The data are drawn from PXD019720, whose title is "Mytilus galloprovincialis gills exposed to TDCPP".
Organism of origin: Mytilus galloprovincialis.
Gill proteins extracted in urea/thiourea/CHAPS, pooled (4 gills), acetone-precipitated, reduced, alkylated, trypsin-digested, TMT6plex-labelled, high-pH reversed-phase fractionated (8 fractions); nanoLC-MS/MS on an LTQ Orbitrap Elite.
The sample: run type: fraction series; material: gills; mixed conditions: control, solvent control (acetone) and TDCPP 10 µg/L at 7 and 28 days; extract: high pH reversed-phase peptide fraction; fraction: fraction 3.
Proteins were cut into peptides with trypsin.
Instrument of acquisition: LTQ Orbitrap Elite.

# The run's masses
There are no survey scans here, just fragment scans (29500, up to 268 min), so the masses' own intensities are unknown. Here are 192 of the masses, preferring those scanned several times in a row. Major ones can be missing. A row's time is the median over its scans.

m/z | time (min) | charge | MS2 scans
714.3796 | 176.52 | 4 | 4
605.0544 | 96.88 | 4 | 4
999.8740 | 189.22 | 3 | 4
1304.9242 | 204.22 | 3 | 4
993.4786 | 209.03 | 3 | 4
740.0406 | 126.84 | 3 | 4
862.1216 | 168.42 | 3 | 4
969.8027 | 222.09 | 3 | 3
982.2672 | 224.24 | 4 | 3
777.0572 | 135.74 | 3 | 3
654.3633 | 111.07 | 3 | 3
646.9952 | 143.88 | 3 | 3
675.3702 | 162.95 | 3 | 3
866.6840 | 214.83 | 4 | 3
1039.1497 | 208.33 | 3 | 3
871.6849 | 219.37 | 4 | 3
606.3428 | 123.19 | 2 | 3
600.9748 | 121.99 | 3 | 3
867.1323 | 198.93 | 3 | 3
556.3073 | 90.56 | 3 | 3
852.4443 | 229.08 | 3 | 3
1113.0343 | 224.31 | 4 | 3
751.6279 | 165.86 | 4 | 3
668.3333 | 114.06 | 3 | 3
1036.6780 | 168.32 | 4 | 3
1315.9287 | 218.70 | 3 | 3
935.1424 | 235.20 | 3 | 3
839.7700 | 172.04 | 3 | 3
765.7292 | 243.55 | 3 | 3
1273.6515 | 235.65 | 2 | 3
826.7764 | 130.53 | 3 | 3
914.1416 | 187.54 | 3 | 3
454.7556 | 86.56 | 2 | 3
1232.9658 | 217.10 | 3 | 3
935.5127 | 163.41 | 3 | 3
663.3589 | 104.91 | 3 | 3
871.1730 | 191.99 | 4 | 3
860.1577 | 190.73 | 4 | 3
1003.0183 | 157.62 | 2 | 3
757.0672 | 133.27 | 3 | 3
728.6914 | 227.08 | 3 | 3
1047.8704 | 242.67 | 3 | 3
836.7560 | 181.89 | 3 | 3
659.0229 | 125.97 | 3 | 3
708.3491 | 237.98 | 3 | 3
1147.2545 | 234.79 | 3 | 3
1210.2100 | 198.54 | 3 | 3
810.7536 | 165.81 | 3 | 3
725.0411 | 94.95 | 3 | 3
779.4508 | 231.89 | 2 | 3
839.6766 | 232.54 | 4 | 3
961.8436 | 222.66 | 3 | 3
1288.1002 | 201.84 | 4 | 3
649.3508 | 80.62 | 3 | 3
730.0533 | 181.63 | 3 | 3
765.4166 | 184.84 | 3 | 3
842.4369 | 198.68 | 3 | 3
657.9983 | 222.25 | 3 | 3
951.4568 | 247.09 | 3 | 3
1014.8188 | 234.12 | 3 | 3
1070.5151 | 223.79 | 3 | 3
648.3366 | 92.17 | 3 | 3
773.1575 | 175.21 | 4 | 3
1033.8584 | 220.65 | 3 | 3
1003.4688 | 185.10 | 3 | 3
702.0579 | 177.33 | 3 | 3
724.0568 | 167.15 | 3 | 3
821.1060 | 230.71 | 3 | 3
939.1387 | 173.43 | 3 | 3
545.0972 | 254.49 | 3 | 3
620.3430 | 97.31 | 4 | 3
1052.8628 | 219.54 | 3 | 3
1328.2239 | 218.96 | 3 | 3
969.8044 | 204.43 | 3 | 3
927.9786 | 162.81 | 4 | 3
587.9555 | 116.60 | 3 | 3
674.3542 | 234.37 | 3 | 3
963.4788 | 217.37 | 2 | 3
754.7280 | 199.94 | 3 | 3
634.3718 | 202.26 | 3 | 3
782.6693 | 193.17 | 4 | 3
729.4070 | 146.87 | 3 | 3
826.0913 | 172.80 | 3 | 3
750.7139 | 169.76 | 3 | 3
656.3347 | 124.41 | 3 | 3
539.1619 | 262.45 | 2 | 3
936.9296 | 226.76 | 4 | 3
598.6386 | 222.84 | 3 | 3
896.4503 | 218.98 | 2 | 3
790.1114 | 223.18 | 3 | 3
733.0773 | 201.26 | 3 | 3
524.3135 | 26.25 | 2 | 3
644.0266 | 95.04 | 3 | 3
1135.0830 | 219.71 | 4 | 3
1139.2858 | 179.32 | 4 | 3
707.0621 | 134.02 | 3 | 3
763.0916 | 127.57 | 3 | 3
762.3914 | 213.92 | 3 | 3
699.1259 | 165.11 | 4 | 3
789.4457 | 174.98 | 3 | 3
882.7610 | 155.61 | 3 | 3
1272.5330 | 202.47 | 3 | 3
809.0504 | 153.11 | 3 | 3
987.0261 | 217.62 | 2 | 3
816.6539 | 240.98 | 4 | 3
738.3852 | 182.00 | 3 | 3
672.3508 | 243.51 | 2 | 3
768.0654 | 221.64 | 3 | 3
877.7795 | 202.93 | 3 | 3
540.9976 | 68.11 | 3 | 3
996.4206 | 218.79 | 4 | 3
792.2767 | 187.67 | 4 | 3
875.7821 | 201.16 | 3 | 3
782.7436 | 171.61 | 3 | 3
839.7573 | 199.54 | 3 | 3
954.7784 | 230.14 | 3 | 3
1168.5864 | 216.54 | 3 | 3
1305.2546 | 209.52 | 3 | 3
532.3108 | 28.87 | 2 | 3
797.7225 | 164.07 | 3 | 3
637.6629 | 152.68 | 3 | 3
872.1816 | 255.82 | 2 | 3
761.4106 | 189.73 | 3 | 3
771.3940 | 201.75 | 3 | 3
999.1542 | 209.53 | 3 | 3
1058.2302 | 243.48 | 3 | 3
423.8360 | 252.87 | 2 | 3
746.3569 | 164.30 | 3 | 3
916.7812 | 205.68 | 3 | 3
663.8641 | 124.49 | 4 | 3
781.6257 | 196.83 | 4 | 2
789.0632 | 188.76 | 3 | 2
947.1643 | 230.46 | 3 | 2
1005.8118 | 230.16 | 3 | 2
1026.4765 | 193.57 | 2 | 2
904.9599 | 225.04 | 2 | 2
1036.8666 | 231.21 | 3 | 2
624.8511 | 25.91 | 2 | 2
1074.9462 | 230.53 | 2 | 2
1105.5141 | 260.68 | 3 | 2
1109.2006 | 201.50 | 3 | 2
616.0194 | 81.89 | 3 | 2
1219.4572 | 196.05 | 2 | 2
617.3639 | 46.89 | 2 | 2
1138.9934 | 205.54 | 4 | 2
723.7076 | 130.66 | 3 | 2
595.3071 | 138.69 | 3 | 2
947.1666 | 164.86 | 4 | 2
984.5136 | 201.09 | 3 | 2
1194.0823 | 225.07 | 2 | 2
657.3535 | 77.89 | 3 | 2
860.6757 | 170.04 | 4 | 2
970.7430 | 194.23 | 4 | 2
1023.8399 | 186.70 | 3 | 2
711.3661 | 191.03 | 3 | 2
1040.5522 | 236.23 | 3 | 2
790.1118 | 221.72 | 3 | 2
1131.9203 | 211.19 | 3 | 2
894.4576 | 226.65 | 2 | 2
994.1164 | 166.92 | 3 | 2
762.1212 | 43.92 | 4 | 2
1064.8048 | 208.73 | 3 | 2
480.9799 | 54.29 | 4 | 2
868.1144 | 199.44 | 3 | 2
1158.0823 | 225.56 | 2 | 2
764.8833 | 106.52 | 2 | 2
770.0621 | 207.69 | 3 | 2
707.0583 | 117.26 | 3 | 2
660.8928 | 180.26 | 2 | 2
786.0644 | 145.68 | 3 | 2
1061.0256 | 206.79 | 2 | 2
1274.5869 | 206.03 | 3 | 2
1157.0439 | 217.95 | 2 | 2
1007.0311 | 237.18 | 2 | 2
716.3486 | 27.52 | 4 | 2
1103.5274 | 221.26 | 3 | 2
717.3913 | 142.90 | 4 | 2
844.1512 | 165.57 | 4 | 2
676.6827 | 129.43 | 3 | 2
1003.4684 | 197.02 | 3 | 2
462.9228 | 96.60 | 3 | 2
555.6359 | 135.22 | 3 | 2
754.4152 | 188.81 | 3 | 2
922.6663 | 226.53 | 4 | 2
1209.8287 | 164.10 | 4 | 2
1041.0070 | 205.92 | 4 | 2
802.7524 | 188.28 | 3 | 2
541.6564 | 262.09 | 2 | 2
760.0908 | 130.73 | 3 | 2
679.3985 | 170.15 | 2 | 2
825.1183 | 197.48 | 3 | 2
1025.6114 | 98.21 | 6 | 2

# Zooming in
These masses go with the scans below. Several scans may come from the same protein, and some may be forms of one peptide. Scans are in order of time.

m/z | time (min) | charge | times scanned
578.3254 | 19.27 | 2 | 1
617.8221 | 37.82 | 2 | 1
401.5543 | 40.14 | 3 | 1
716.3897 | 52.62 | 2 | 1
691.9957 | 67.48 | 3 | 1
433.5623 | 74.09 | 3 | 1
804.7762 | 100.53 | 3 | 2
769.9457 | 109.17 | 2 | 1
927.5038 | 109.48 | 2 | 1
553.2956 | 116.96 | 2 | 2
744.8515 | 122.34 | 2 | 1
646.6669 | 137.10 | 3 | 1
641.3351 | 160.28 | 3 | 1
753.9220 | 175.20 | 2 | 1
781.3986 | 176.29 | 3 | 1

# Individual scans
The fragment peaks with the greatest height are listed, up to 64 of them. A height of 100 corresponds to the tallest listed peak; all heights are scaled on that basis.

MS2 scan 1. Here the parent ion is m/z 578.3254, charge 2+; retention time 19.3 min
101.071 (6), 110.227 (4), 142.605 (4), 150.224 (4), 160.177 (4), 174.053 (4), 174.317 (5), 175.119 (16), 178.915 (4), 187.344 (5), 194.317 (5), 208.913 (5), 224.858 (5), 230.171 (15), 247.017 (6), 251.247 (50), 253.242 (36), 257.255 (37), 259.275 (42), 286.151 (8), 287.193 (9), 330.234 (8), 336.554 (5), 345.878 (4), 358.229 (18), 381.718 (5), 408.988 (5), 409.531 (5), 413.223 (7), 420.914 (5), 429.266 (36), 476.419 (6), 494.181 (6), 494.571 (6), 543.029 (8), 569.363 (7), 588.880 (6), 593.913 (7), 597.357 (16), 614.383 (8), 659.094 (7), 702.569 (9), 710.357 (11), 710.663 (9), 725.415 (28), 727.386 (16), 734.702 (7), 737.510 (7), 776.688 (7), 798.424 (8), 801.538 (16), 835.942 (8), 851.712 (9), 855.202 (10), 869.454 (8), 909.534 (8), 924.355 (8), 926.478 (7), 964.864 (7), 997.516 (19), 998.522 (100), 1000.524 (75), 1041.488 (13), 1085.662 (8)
Best candidate: [TMT6plex]-GAAPAQQQR, 99%
Identified fragments: 429.266 (b3), 725.415 (b6), 358.229 (b2), 175.119 (y1), 597.357 (b5), 727.386 (y6), 230.171 (whole tag), 710.357 (y6-NH3), 287.193 (b1), 798.424 (y7), 869.454 (y8), 330.234 (a2), 286.151 (y2-NH3), 569.363 (a5), 413.223 (y3-H2O), 101.071 (imm. Q)

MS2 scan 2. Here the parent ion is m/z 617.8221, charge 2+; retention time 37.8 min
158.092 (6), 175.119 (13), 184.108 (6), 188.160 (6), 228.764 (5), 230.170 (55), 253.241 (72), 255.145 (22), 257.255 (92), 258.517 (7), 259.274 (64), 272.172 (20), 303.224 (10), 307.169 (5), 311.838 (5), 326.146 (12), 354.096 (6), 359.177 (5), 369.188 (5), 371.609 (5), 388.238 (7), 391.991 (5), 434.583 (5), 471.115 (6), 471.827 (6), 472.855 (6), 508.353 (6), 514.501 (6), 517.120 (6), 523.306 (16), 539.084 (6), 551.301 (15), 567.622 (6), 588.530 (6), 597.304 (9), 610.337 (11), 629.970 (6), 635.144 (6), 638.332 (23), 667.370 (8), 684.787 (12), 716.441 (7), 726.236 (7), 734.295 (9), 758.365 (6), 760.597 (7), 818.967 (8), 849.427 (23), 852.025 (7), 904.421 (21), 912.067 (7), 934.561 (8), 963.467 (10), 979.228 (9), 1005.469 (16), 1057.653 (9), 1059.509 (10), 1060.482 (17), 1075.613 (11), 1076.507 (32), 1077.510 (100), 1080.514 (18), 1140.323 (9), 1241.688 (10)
Best candidate: [TMT6plex]-TGYSPNNPR, 99%
Identified fragments: 230.170 (whole tag), 638.332 (b4), 849.427 (b6), 255.145 (y2-NH3), 904.421 (y8), 272.172 (y2), 523.306 (a3), 551.301 (b3), 175.119 (y1), 326.146 (internal PNN), 610.337 (a4), 303.224 (a1), 963.467 (b7), 597.304 (y5), 388.238 (b2), 158.092 (y1-NH3), 369.188 (y3-NH3)

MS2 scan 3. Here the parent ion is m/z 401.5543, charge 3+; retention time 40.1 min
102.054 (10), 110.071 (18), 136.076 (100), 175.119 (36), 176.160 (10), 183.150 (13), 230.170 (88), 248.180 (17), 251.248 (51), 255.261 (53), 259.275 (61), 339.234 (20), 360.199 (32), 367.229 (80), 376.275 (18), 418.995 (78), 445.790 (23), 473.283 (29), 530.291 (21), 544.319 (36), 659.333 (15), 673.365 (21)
Best candidate: [TMT6plex]-HYEALANR, 99%
Identified fragments: 136.076 (imm. Y), 230.170 (whole tag), 367.229 (b1), 544.319 (y5), 175.119 (y1), 360.199 (y3), 473.283 (y4), 673.365 (y6), 530.291 (b2), 339.234 (a1), 110.071 (imm. H), 659.333 (b3), 102.054 (imm. E)

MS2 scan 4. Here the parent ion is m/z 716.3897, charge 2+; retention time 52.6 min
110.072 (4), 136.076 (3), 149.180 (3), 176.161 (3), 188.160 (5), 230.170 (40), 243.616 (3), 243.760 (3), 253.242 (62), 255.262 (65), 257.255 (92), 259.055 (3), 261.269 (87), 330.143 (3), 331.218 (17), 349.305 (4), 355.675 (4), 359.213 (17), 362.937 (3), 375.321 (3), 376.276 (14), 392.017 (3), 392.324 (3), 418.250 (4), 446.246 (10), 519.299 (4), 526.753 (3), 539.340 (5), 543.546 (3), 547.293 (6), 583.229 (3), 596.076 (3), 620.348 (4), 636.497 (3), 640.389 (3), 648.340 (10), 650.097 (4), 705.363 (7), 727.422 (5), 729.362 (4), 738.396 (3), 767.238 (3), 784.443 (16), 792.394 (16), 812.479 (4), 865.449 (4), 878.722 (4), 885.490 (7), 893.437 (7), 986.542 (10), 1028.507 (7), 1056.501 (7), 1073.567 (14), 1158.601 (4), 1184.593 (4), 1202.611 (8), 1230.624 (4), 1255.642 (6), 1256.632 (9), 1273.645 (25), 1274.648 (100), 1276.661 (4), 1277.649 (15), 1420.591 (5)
Best candidate: [TMT6plex]-ESTTGSTYK[TMT6plex], 99%
Identified fragments: 230.170 (whole tag), 331.218 (a1), 359.213 (b1), 792.394 (b6), 784.443 (y5), 1073.567 (y8), 376.276 (y1), 446.246 (b2), 648.340 (b4), 986.542 (y7), 885.490 (y6), 1028.507 (a8), 705.363 (b5), 1056.501 (b8), 893.437 (b7), 547.293 (b3), 727.422 (y4), 539.340 (y2), 519.299 (a3), 620.348 (a4), 865.449 (a7), 418.250 (a2), 640.389 (y3), 136.076 (imm. Y)

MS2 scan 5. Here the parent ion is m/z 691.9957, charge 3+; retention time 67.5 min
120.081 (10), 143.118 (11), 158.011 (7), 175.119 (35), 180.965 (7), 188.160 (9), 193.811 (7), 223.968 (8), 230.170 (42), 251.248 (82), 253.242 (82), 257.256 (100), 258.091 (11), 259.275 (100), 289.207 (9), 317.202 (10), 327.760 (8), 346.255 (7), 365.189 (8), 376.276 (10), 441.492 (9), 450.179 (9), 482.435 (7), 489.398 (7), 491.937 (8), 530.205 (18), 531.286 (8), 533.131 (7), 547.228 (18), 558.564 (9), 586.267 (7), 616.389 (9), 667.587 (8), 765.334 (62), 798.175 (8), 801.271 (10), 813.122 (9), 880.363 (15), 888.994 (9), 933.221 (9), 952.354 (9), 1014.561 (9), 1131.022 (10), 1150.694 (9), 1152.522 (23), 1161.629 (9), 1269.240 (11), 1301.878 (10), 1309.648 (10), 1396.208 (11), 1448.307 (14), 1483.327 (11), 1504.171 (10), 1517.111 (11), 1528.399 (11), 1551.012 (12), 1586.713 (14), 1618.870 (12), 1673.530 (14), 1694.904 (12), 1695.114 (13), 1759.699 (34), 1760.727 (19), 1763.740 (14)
Best candidate: [TMT6plex]-SC[Carbamidomethyl]GSSK[TMT6plex]EDAFPC[Carbamidomethyl]DR, 90%
Identified fragments: 765.334 (y6), 230.170 (whole tag), 175.119 (y1), 530.205 (y4-NH3), 547.228 (y4), 880.363 (y7), 317.202 (b1), 120.081 (imm. F), 1309.648 (b8), 450.179 (y3), 289.207 (a1)

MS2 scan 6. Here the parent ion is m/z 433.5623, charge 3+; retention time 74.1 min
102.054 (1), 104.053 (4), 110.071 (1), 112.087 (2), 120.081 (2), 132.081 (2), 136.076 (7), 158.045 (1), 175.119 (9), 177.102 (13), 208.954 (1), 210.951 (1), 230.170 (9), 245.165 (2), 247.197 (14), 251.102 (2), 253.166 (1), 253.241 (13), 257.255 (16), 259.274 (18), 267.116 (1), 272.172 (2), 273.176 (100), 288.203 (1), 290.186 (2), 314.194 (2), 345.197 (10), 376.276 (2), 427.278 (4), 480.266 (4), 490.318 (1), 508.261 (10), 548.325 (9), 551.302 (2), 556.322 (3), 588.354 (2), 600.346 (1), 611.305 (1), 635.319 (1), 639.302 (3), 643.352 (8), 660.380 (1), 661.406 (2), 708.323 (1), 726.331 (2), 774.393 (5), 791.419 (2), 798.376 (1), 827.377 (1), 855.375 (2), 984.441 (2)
Best candidate: [TMT6plex]-DYMSEIRR, 99%
Identified fragments: 508.261 (b2), 345.197 (b1), 175.119 (y1), 230.170 (whole tag), 643.352 (y5-NH3), 136.076 (imm. Y), 774.393 (y6-NH3), 480.266 (a2), 427.278 (y3-NH3), 104.053 (imm. M), 639.302 (b3), 556.322 (y4-NH3), 855.375 (b5), 314.194 (y2-NH3), 791.419 (y6), 726.331 (b4), 112.087 (imm. R-NH3), 611.305 (a3), 660.380 (y5), 827.377 (a5), 708.323 (b4-H2O), 102.054 (imm. E)

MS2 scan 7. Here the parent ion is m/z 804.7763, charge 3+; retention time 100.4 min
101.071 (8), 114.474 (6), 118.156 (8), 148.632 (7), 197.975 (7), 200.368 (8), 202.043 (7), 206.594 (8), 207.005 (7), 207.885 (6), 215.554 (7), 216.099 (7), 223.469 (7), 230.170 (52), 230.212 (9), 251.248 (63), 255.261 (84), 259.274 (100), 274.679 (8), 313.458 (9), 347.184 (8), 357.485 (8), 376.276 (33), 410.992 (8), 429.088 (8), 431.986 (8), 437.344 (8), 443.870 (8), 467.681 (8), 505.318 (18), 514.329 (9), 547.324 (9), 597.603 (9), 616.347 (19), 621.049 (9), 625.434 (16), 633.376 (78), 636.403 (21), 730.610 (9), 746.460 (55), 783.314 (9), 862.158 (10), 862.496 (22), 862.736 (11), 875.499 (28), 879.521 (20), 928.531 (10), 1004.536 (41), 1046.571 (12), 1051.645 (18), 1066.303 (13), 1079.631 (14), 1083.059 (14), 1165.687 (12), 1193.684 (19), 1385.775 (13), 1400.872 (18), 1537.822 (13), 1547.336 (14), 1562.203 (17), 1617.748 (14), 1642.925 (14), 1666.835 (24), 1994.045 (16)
Best candidate: [TMT6plex]-GRPIPELSNSQEEIQEK[TMT6plex], 99%
Identified fragments: 633.376 (y3), 746.460 (y4), 230.170 (whole tag), 1004.536 (y6), 376.276 (y1), 875.499 (y5), 1666.835 (b13), 862.496 (b6-NH3), 636.403 (b4-NH3), 879.521 (b6), 1193.684 (b9), 616.347 (y3-NH3), 505.318 (y2), 1051.645 (a8), 1079.631 (b8), 1537.822 (b12), 1165.687 (a9), 101.071 (imm. Q)

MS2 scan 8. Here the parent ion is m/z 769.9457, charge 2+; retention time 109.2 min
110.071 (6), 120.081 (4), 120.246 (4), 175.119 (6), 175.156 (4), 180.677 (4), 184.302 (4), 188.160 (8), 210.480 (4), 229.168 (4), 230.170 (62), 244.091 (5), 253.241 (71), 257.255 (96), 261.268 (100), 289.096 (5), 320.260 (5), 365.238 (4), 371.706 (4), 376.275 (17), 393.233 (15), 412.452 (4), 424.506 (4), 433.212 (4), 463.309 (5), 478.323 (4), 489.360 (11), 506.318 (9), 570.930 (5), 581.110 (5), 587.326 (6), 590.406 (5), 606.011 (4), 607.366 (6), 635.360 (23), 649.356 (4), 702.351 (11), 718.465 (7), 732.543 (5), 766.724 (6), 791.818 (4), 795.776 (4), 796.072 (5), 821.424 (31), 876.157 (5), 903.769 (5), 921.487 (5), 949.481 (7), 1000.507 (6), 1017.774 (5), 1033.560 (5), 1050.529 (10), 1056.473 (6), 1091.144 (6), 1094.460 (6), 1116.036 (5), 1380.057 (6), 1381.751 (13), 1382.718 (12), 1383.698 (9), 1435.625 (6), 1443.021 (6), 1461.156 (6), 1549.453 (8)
Best candidate: [TMT6plex]-YIEADQTLK[TMT6plex], 99%
Identified fragments: 230.170 (whole tag), 821.424 (b5), 635.360 (b3), 376.275 (y1), 393.233 (b1), 489.360 (y2), 1050.529 (b7), 506.318 (b2), 949.481 (b6), 718.465 (y4), 607.366 (a3), 590.406 (y3), 921.487 (a6), 478.323 (a2), 365.238 (a1)

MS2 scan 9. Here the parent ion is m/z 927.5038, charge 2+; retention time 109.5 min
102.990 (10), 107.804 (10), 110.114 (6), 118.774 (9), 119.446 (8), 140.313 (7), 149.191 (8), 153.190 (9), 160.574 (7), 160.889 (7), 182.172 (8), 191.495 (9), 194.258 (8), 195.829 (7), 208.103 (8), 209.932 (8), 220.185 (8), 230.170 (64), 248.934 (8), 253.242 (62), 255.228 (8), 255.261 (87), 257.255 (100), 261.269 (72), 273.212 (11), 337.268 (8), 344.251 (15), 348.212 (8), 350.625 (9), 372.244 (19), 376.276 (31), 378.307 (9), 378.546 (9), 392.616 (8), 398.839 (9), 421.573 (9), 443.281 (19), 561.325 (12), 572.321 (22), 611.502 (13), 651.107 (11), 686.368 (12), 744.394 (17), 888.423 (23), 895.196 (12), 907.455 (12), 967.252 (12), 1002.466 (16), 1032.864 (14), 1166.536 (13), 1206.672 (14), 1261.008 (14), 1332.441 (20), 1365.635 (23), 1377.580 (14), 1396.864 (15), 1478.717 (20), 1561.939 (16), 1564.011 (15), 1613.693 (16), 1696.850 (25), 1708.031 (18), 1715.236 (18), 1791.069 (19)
Best candidate: [TMT6plex]-AAAENSDNYSLIK[TMT6plex], 99%
Identified fragments: 230.170 (whole tag), 376.276 (y1), 1365.635 (b11), 888.423 (b7), 572.321 (b4), 1478.717 (b12), 372.244 (b2), 443.281 (b3), 1002.466 (b8), 344.251 (a2), 686.368 (b5), 273.212 (a1)

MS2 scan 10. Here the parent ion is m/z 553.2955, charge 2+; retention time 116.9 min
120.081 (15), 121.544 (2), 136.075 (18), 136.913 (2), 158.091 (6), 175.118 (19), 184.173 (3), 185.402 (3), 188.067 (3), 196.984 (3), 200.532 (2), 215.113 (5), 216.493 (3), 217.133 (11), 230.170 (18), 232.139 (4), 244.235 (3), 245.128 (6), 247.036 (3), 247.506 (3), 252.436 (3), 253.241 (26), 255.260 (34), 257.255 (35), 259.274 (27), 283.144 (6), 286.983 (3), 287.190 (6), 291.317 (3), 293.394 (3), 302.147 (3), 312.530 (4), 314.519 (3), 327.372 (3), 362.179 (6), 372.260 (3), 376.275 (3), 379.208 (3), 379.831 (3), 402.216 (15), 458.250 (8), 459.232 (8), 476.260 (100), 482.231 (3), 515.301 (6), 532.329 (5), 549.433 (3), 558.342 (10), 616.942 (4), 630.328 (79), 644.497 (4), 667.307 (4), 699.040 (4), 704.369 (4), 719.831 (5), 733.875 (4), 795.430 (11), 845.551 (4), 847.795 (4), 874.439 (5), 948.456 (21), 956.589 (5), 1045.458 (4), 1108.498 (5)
Best candidate: [TMT6plex]-GDLDPFGR, 99%
Identified fragments: 476.260 (y4), 630.328 (b4), 175.118 (y1), 230.170 (whole tag), 402.216 (b2), 120.081 (imm. F), 217.133 (internal PF-CO), 459.232 (y4-NH3), 458.250 (y4-H2O), 362.179 (y3-NH3), 515.301 (b3), 158.091 (y1-NH3), 245.128 (internal PF), 287.190 (b1), 874.439 (b6), 215.113 (y2-NH3), 704.369 (y6), 232.139 (y2), 379.208 (y3), 302.147 (internal PFG)

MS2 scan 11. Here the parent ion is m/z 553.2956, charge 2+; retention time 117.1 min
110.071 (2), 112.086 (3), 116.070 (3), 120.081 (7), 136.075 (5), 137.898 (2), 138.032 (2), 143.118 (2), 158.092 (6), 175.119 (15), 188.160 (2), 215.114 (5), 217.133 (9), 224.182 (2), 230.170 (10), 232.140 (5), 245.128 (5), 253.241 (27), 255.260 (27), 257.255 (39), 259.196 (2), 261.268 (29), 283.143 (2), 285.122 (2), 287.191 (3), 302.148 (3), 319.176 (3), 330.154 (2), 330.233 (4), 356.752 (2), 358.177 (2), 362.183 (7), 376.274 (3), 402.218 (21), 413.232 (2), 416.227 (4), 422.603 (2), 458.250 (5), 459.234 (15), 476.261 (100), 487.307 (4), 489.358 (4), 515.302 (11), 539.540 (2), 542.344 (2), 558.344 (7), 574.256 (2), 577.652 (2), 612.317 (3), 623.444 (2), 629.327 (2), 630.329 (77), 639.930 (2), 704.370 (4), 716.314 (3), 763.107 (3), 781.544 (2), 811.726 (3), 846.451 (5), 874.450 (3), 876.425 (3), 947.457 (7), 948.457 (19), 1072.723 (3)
Same precursor as scan 10 and at about the same time. The peaks in common include that scan's b2, b3, b4, b6, y1, y2, y4 and y6.
Best candidate: [TMT6plex]-GDLDPFGR, 99%
Identified fragments: 476.261 (y4), 630.329 (b4), 402.218 (b2), 175.119 (y1), 459.234 (y4-NH3), 515.302 (b3), 230.170 (whole tag), 217.133 (internal PF-CO), 120.081 (imm. F), 362.183 (y3-NH3), 158.092 (y1-NH3), 245.128 (internal PF), 846.451 (a6), 232.140 (y2), 215.114 (y2-NH3), 458.250 (y4-H2O), 487.307 (a3), 704.370 (y6), 302.148 (internal PFG), 612.317 (b4-H2O), 287.191 (b1), 112.086 (imm. R-NH3), 874.450 (b6), 574.256 (y5-NH3), 259.196 (a1)

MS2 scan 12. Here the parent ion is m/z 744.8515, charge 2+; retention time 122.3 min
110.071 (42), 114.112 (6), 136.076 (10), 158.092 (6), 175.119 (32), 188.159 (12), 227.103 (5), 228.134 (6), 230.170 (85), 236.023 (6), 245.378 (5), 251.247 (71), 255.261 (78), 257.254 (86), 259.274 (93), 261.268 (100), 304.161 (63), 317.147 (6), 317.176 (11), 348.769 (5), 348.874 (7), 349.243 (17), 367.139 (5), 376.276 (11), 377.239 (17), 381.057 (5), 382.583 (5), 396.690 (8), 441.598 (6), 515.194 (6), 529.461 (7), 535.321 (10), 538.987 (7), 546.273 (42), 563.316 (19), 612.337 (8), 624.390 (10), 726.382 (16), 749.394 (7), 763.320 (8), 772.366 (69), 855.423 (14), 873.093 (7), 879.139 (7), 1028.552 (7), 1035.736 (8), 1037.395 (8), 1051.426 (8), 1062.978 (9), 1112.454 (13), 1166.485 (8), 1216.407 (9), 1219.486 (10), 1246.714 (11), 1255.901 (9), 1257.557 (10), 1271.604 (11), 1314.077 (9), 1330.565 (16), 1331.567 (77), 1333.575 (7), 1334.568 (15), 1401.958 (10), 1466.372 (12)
Best candidate: [TMT6plex]-FWYENTDER, 99%
Identified fragments: 230.170 (whole tag), 304.161 (y2), 175.119 (y1), 563.316 (b2), 349.243 (a1), 377.239 (b1), 726.382 (b3), 855.423 (b4), 1112.454 (y8), 535.321 (a2), 136.076 (imm. Y), 763.320 (y6), 158.092 (y1-NH3)

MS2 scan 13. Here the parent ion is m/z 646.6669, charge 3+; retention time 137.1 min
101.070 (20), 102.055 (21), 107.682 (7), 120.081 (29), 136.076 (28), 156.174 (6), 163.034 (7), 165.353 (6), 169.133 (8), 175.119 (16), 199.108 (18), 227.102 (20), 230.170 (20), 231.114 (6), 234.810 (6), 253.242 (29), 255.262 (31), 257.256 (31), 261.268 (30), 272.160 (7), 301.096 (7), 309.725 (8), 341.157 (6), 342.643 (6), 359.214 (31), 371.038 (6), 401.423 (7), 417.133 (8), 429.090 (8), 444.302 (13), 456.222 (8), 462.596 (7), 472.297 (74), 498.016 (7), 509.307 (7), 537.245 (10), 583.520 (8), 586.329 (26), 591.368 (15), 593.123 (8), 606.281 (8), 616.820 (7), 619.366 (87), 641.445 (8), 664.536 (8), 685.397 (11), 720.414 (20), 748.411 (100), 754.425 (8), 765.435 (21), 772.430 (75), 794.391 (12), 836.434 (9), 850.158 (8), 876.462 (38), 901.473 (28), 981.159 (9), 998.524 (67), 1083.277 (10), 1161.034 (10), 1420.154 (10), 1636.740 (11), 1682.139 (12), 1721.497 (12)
Best candidate: [TMT6plex]-EIFEQPESVINTM[Oxidation]R, 99%
Identified fragments: 748.411 (b4), 619.366 (b3), 772.430 (y7-CH4SO), 472.297 (b2), 998.524 (y9-CH4SO), 876.462 (b5), 359.214 (b1), 120.081 (imm. F), 901.473 (y8-CH4SO), 586.329 (y5-CH4SO), 102.055 (imm. E), 230.170 (whole tag), 720.414 (a4), 101.070 (imm. Q), 175.119 (y1), 591.368 (a3), 444.302 (a2), 685.397 (y6-CH4SO), 537.245 (y4), 836.434 (y7)

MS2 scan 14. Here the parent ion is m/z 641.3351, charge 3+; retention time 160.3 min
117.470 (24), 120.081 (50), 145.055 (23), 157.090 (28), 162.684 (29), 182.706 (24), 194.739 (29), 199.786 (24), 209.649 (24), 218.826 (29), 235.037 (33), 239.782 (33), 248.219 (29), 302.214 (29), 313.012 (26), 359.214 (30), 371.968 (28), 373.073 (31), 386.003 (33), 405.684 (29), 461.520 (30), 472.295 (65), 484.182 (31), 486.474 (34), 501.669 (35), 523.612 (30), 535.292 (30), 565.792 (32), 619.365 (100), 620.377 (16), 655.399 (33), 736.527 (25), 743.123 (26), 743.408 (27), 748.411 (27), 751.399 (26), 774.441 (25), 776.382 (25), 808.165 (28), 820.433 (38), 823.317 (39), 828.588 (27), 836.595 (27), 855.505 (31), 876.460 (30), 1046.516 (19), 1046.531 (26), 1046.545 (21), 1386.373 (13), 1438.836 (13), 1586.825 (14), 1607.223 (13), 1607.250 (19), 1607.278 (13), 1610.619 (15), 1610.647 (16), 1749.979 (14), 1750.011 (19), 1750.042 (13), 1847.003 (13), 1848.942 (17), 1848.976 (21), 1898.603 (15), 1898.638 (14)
Against scan 13, this peptide measures about 16.00 Da lighter. The peaks in common include scan 13's b1, b2, b3, b4 and b5. Moved by the same mass: scan 13's y7 to 820.433.
Best candidate: [TMT6plex]-EIFEQPESVINTMR, 90%
Identified fragments: 619.365 (b3), 472.295 (b2), 120.081 (imm. F), 820.433 (y7), 876.460 (b5), 359.214 (b1), 748.411 (b4), 1046.531 (y9)

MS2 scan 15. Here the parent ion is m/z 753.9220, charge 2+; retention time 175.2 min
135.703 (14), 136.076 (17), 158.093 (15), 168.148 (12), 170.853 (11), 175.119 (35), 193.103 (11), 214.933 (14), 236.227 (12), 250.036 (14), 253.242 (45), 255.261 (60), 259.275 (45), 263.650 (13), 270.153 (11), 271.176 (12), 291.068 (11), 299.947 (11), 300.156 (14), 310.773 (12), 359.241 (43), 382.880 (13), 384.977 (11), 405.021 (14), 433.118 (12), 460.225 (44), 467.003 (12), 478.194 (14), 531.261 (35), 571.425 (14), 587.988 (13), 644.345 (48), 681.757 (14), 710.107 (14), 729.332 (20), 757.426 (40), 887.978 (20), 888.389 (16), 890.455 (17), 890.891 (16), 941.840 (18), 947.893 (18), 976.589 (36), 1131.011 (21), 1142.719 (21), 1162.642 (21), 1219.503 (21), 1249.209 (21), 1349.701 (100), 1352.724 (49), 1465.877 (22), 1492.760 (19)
Best candidate: [TMT6plex]-DDALLLYDAIR, 99%
Identified fragments: 644.345 (b4), 460.225 (b2), 359.241 (y3), 757.426 (b5), 976.589 (y8), 175.119 (y1), 531.261 (b3), 1162.642 (y10), 136.076 (imm. Y), 158.093 (y1-NH3), 300.156 (internal DAL), 271.176 (y2-NH3)

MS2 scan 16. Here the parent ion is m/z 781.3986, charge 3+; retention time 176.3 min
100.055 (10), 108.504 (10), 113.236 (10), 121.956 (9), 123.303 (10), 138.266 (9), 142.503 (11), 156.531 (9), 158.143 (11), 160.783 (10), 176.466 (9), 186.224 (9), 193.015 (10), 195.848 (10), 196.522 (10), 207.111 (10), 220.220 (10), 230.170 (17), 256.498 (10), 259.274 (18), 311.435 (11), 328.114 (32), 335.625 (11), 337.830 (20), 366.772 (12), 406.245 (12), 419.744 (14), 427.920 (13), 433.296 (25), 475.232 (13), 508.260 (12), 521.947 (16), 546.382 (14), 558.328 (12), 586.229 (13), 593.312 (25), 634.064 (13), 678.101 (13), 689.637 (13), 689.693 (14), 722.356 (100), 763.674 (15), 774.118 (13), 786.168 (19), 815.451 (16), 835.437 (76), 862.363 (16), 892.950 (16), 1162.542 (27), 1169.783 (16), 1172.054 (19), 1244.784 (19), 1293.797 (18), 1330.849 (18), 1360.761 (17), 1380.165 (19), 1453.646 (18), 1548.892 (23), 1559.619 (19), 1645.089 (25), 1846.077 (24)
Best candidate: [TMT6plex]-EFSELPDDYEDLNLGK[TMT6plex], 90%
Identified fragments: 722.356 (b4), 835.437 (b5), 328.114 (internal PDD), 1162.542 (b8), 593.312 (b3), 433.296 (y2), 230.170 (whole tag), 546.382 (y3)

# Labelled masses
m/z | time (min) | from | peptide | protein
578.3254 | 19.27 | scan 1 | [TMT6plex]-GAAPAQQQR | Protein transport protein SEC23 (A0A8B6BZ28)
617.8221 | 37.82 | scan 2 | [TMT6plex]-TGYSPNNPR | NAD(P)H oxidase (H2O2-forming) (A0A8B6GX76)
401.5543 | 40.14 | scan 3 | [TMT6plex]-HYEALANR | Protein transport protein SEC23 (A0A8B6BZ28)
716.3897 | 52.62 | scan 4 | [TMT6plex]-ESTTGSTYK[TMT6plex] | Uncharacterized protein (A0A8B6D982)
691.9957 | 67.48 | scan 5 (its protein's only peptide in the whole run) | [TMT6plex]-SC[Carbamidomethyl]GSSK[TMT6plex]EDAFPC[Carbamidomethyl]DR | protein-synthesizing GTPase (A0A8B6F9L7) (rests on one peptide)
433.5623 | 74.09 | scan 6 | [TMT6plex]-DYMSEIRR | glutamine--fructose-6-phosphate transaminase (isomerizing) (A0A8B6EZL0)
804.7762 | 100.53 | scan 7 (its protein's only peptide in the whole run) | [TMT6plex]-GRPIPELSNSQEEIQEK[TMT6plex] | Muscle-specific i protein isoform (A0A3R5Q2Z3) (rests on one peptide)
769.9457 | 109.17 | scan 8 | [TMT6plex]-YIEADQTLK[TMT6plex] | Uncharacterized protein (A0A8B6D982)
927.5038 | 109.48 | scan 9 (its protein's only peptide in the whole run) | [TMT6plex]-AAAENSDNYSLIK[TMT6plex] | Uncharacterized protein (A0A8B6GYD3) (rests on one peptide)
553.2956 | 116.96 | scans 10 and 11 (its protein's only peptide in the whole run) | [TMT6plex]-GDLDPFGR | Sec1 family domain-containing protein 1 (A0A8B6CFI8) (rests on one peptide)
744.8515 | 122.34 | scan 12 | [TMT6plex]-FWYENTDER | NAD(P)H oxidase (H2O2-forming) (A0A8B6GX76)
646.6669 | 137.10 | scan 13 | [TMT6plex]-EIFEQPESVINTM[Oxidation]R | glutamine--fructose-6-phosphate transaminase (isomerizing) (A0A8B6EZL0)
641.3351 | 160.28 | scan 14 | [TMT6plex]-EIFEQPESVINTMR | glutamine--fructose-6-phosphate transaminase (isomerizing) (A0A8B6EZL0)
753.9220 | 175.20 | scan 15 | [TMT6plex]-DDALLLYDAIR | Arachidonate 5-lipoxygenase (A0A8B6EVT8)
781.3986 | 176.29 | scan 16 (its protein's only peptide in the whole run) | [TMT6plex]-EFSELPDDYEDLNLGK[TMT6plex] | Uncharacterized protein (A0A3L5TRH9) (rests on one peptide)

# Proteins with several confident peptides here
- Scans 1 and 3: 2 peptides of Protein transport protein SEC23 (MGAL_10B000911, A0A8B6BZ28). These scans cover residues 209-217 and 337-344 of its 783 residues.
- Scans 2 and 12: 2 peptides of NAD(P)H oxidase (H2O2-forming) (MGAL_10B090349, A0A8B6GX76). These scans cover residues 150-158 and 551-559 of its 1571 residues.
- Scans 4 and 8: 2 peptides of Uncharacterized protein (MGAL_10B071818, A0A8B6D982). These scans cover residues 483-491 and 566-574 of its 580 residues.
- Scans 6, 13 and 14: 2 peptides of glutamine--fructose-6-phosphate transaminase (isomerizing) (MGAL_10B021185, A0A8B6EZL0). These scans cover residues 177-190 and 207-214 of its 530 residues.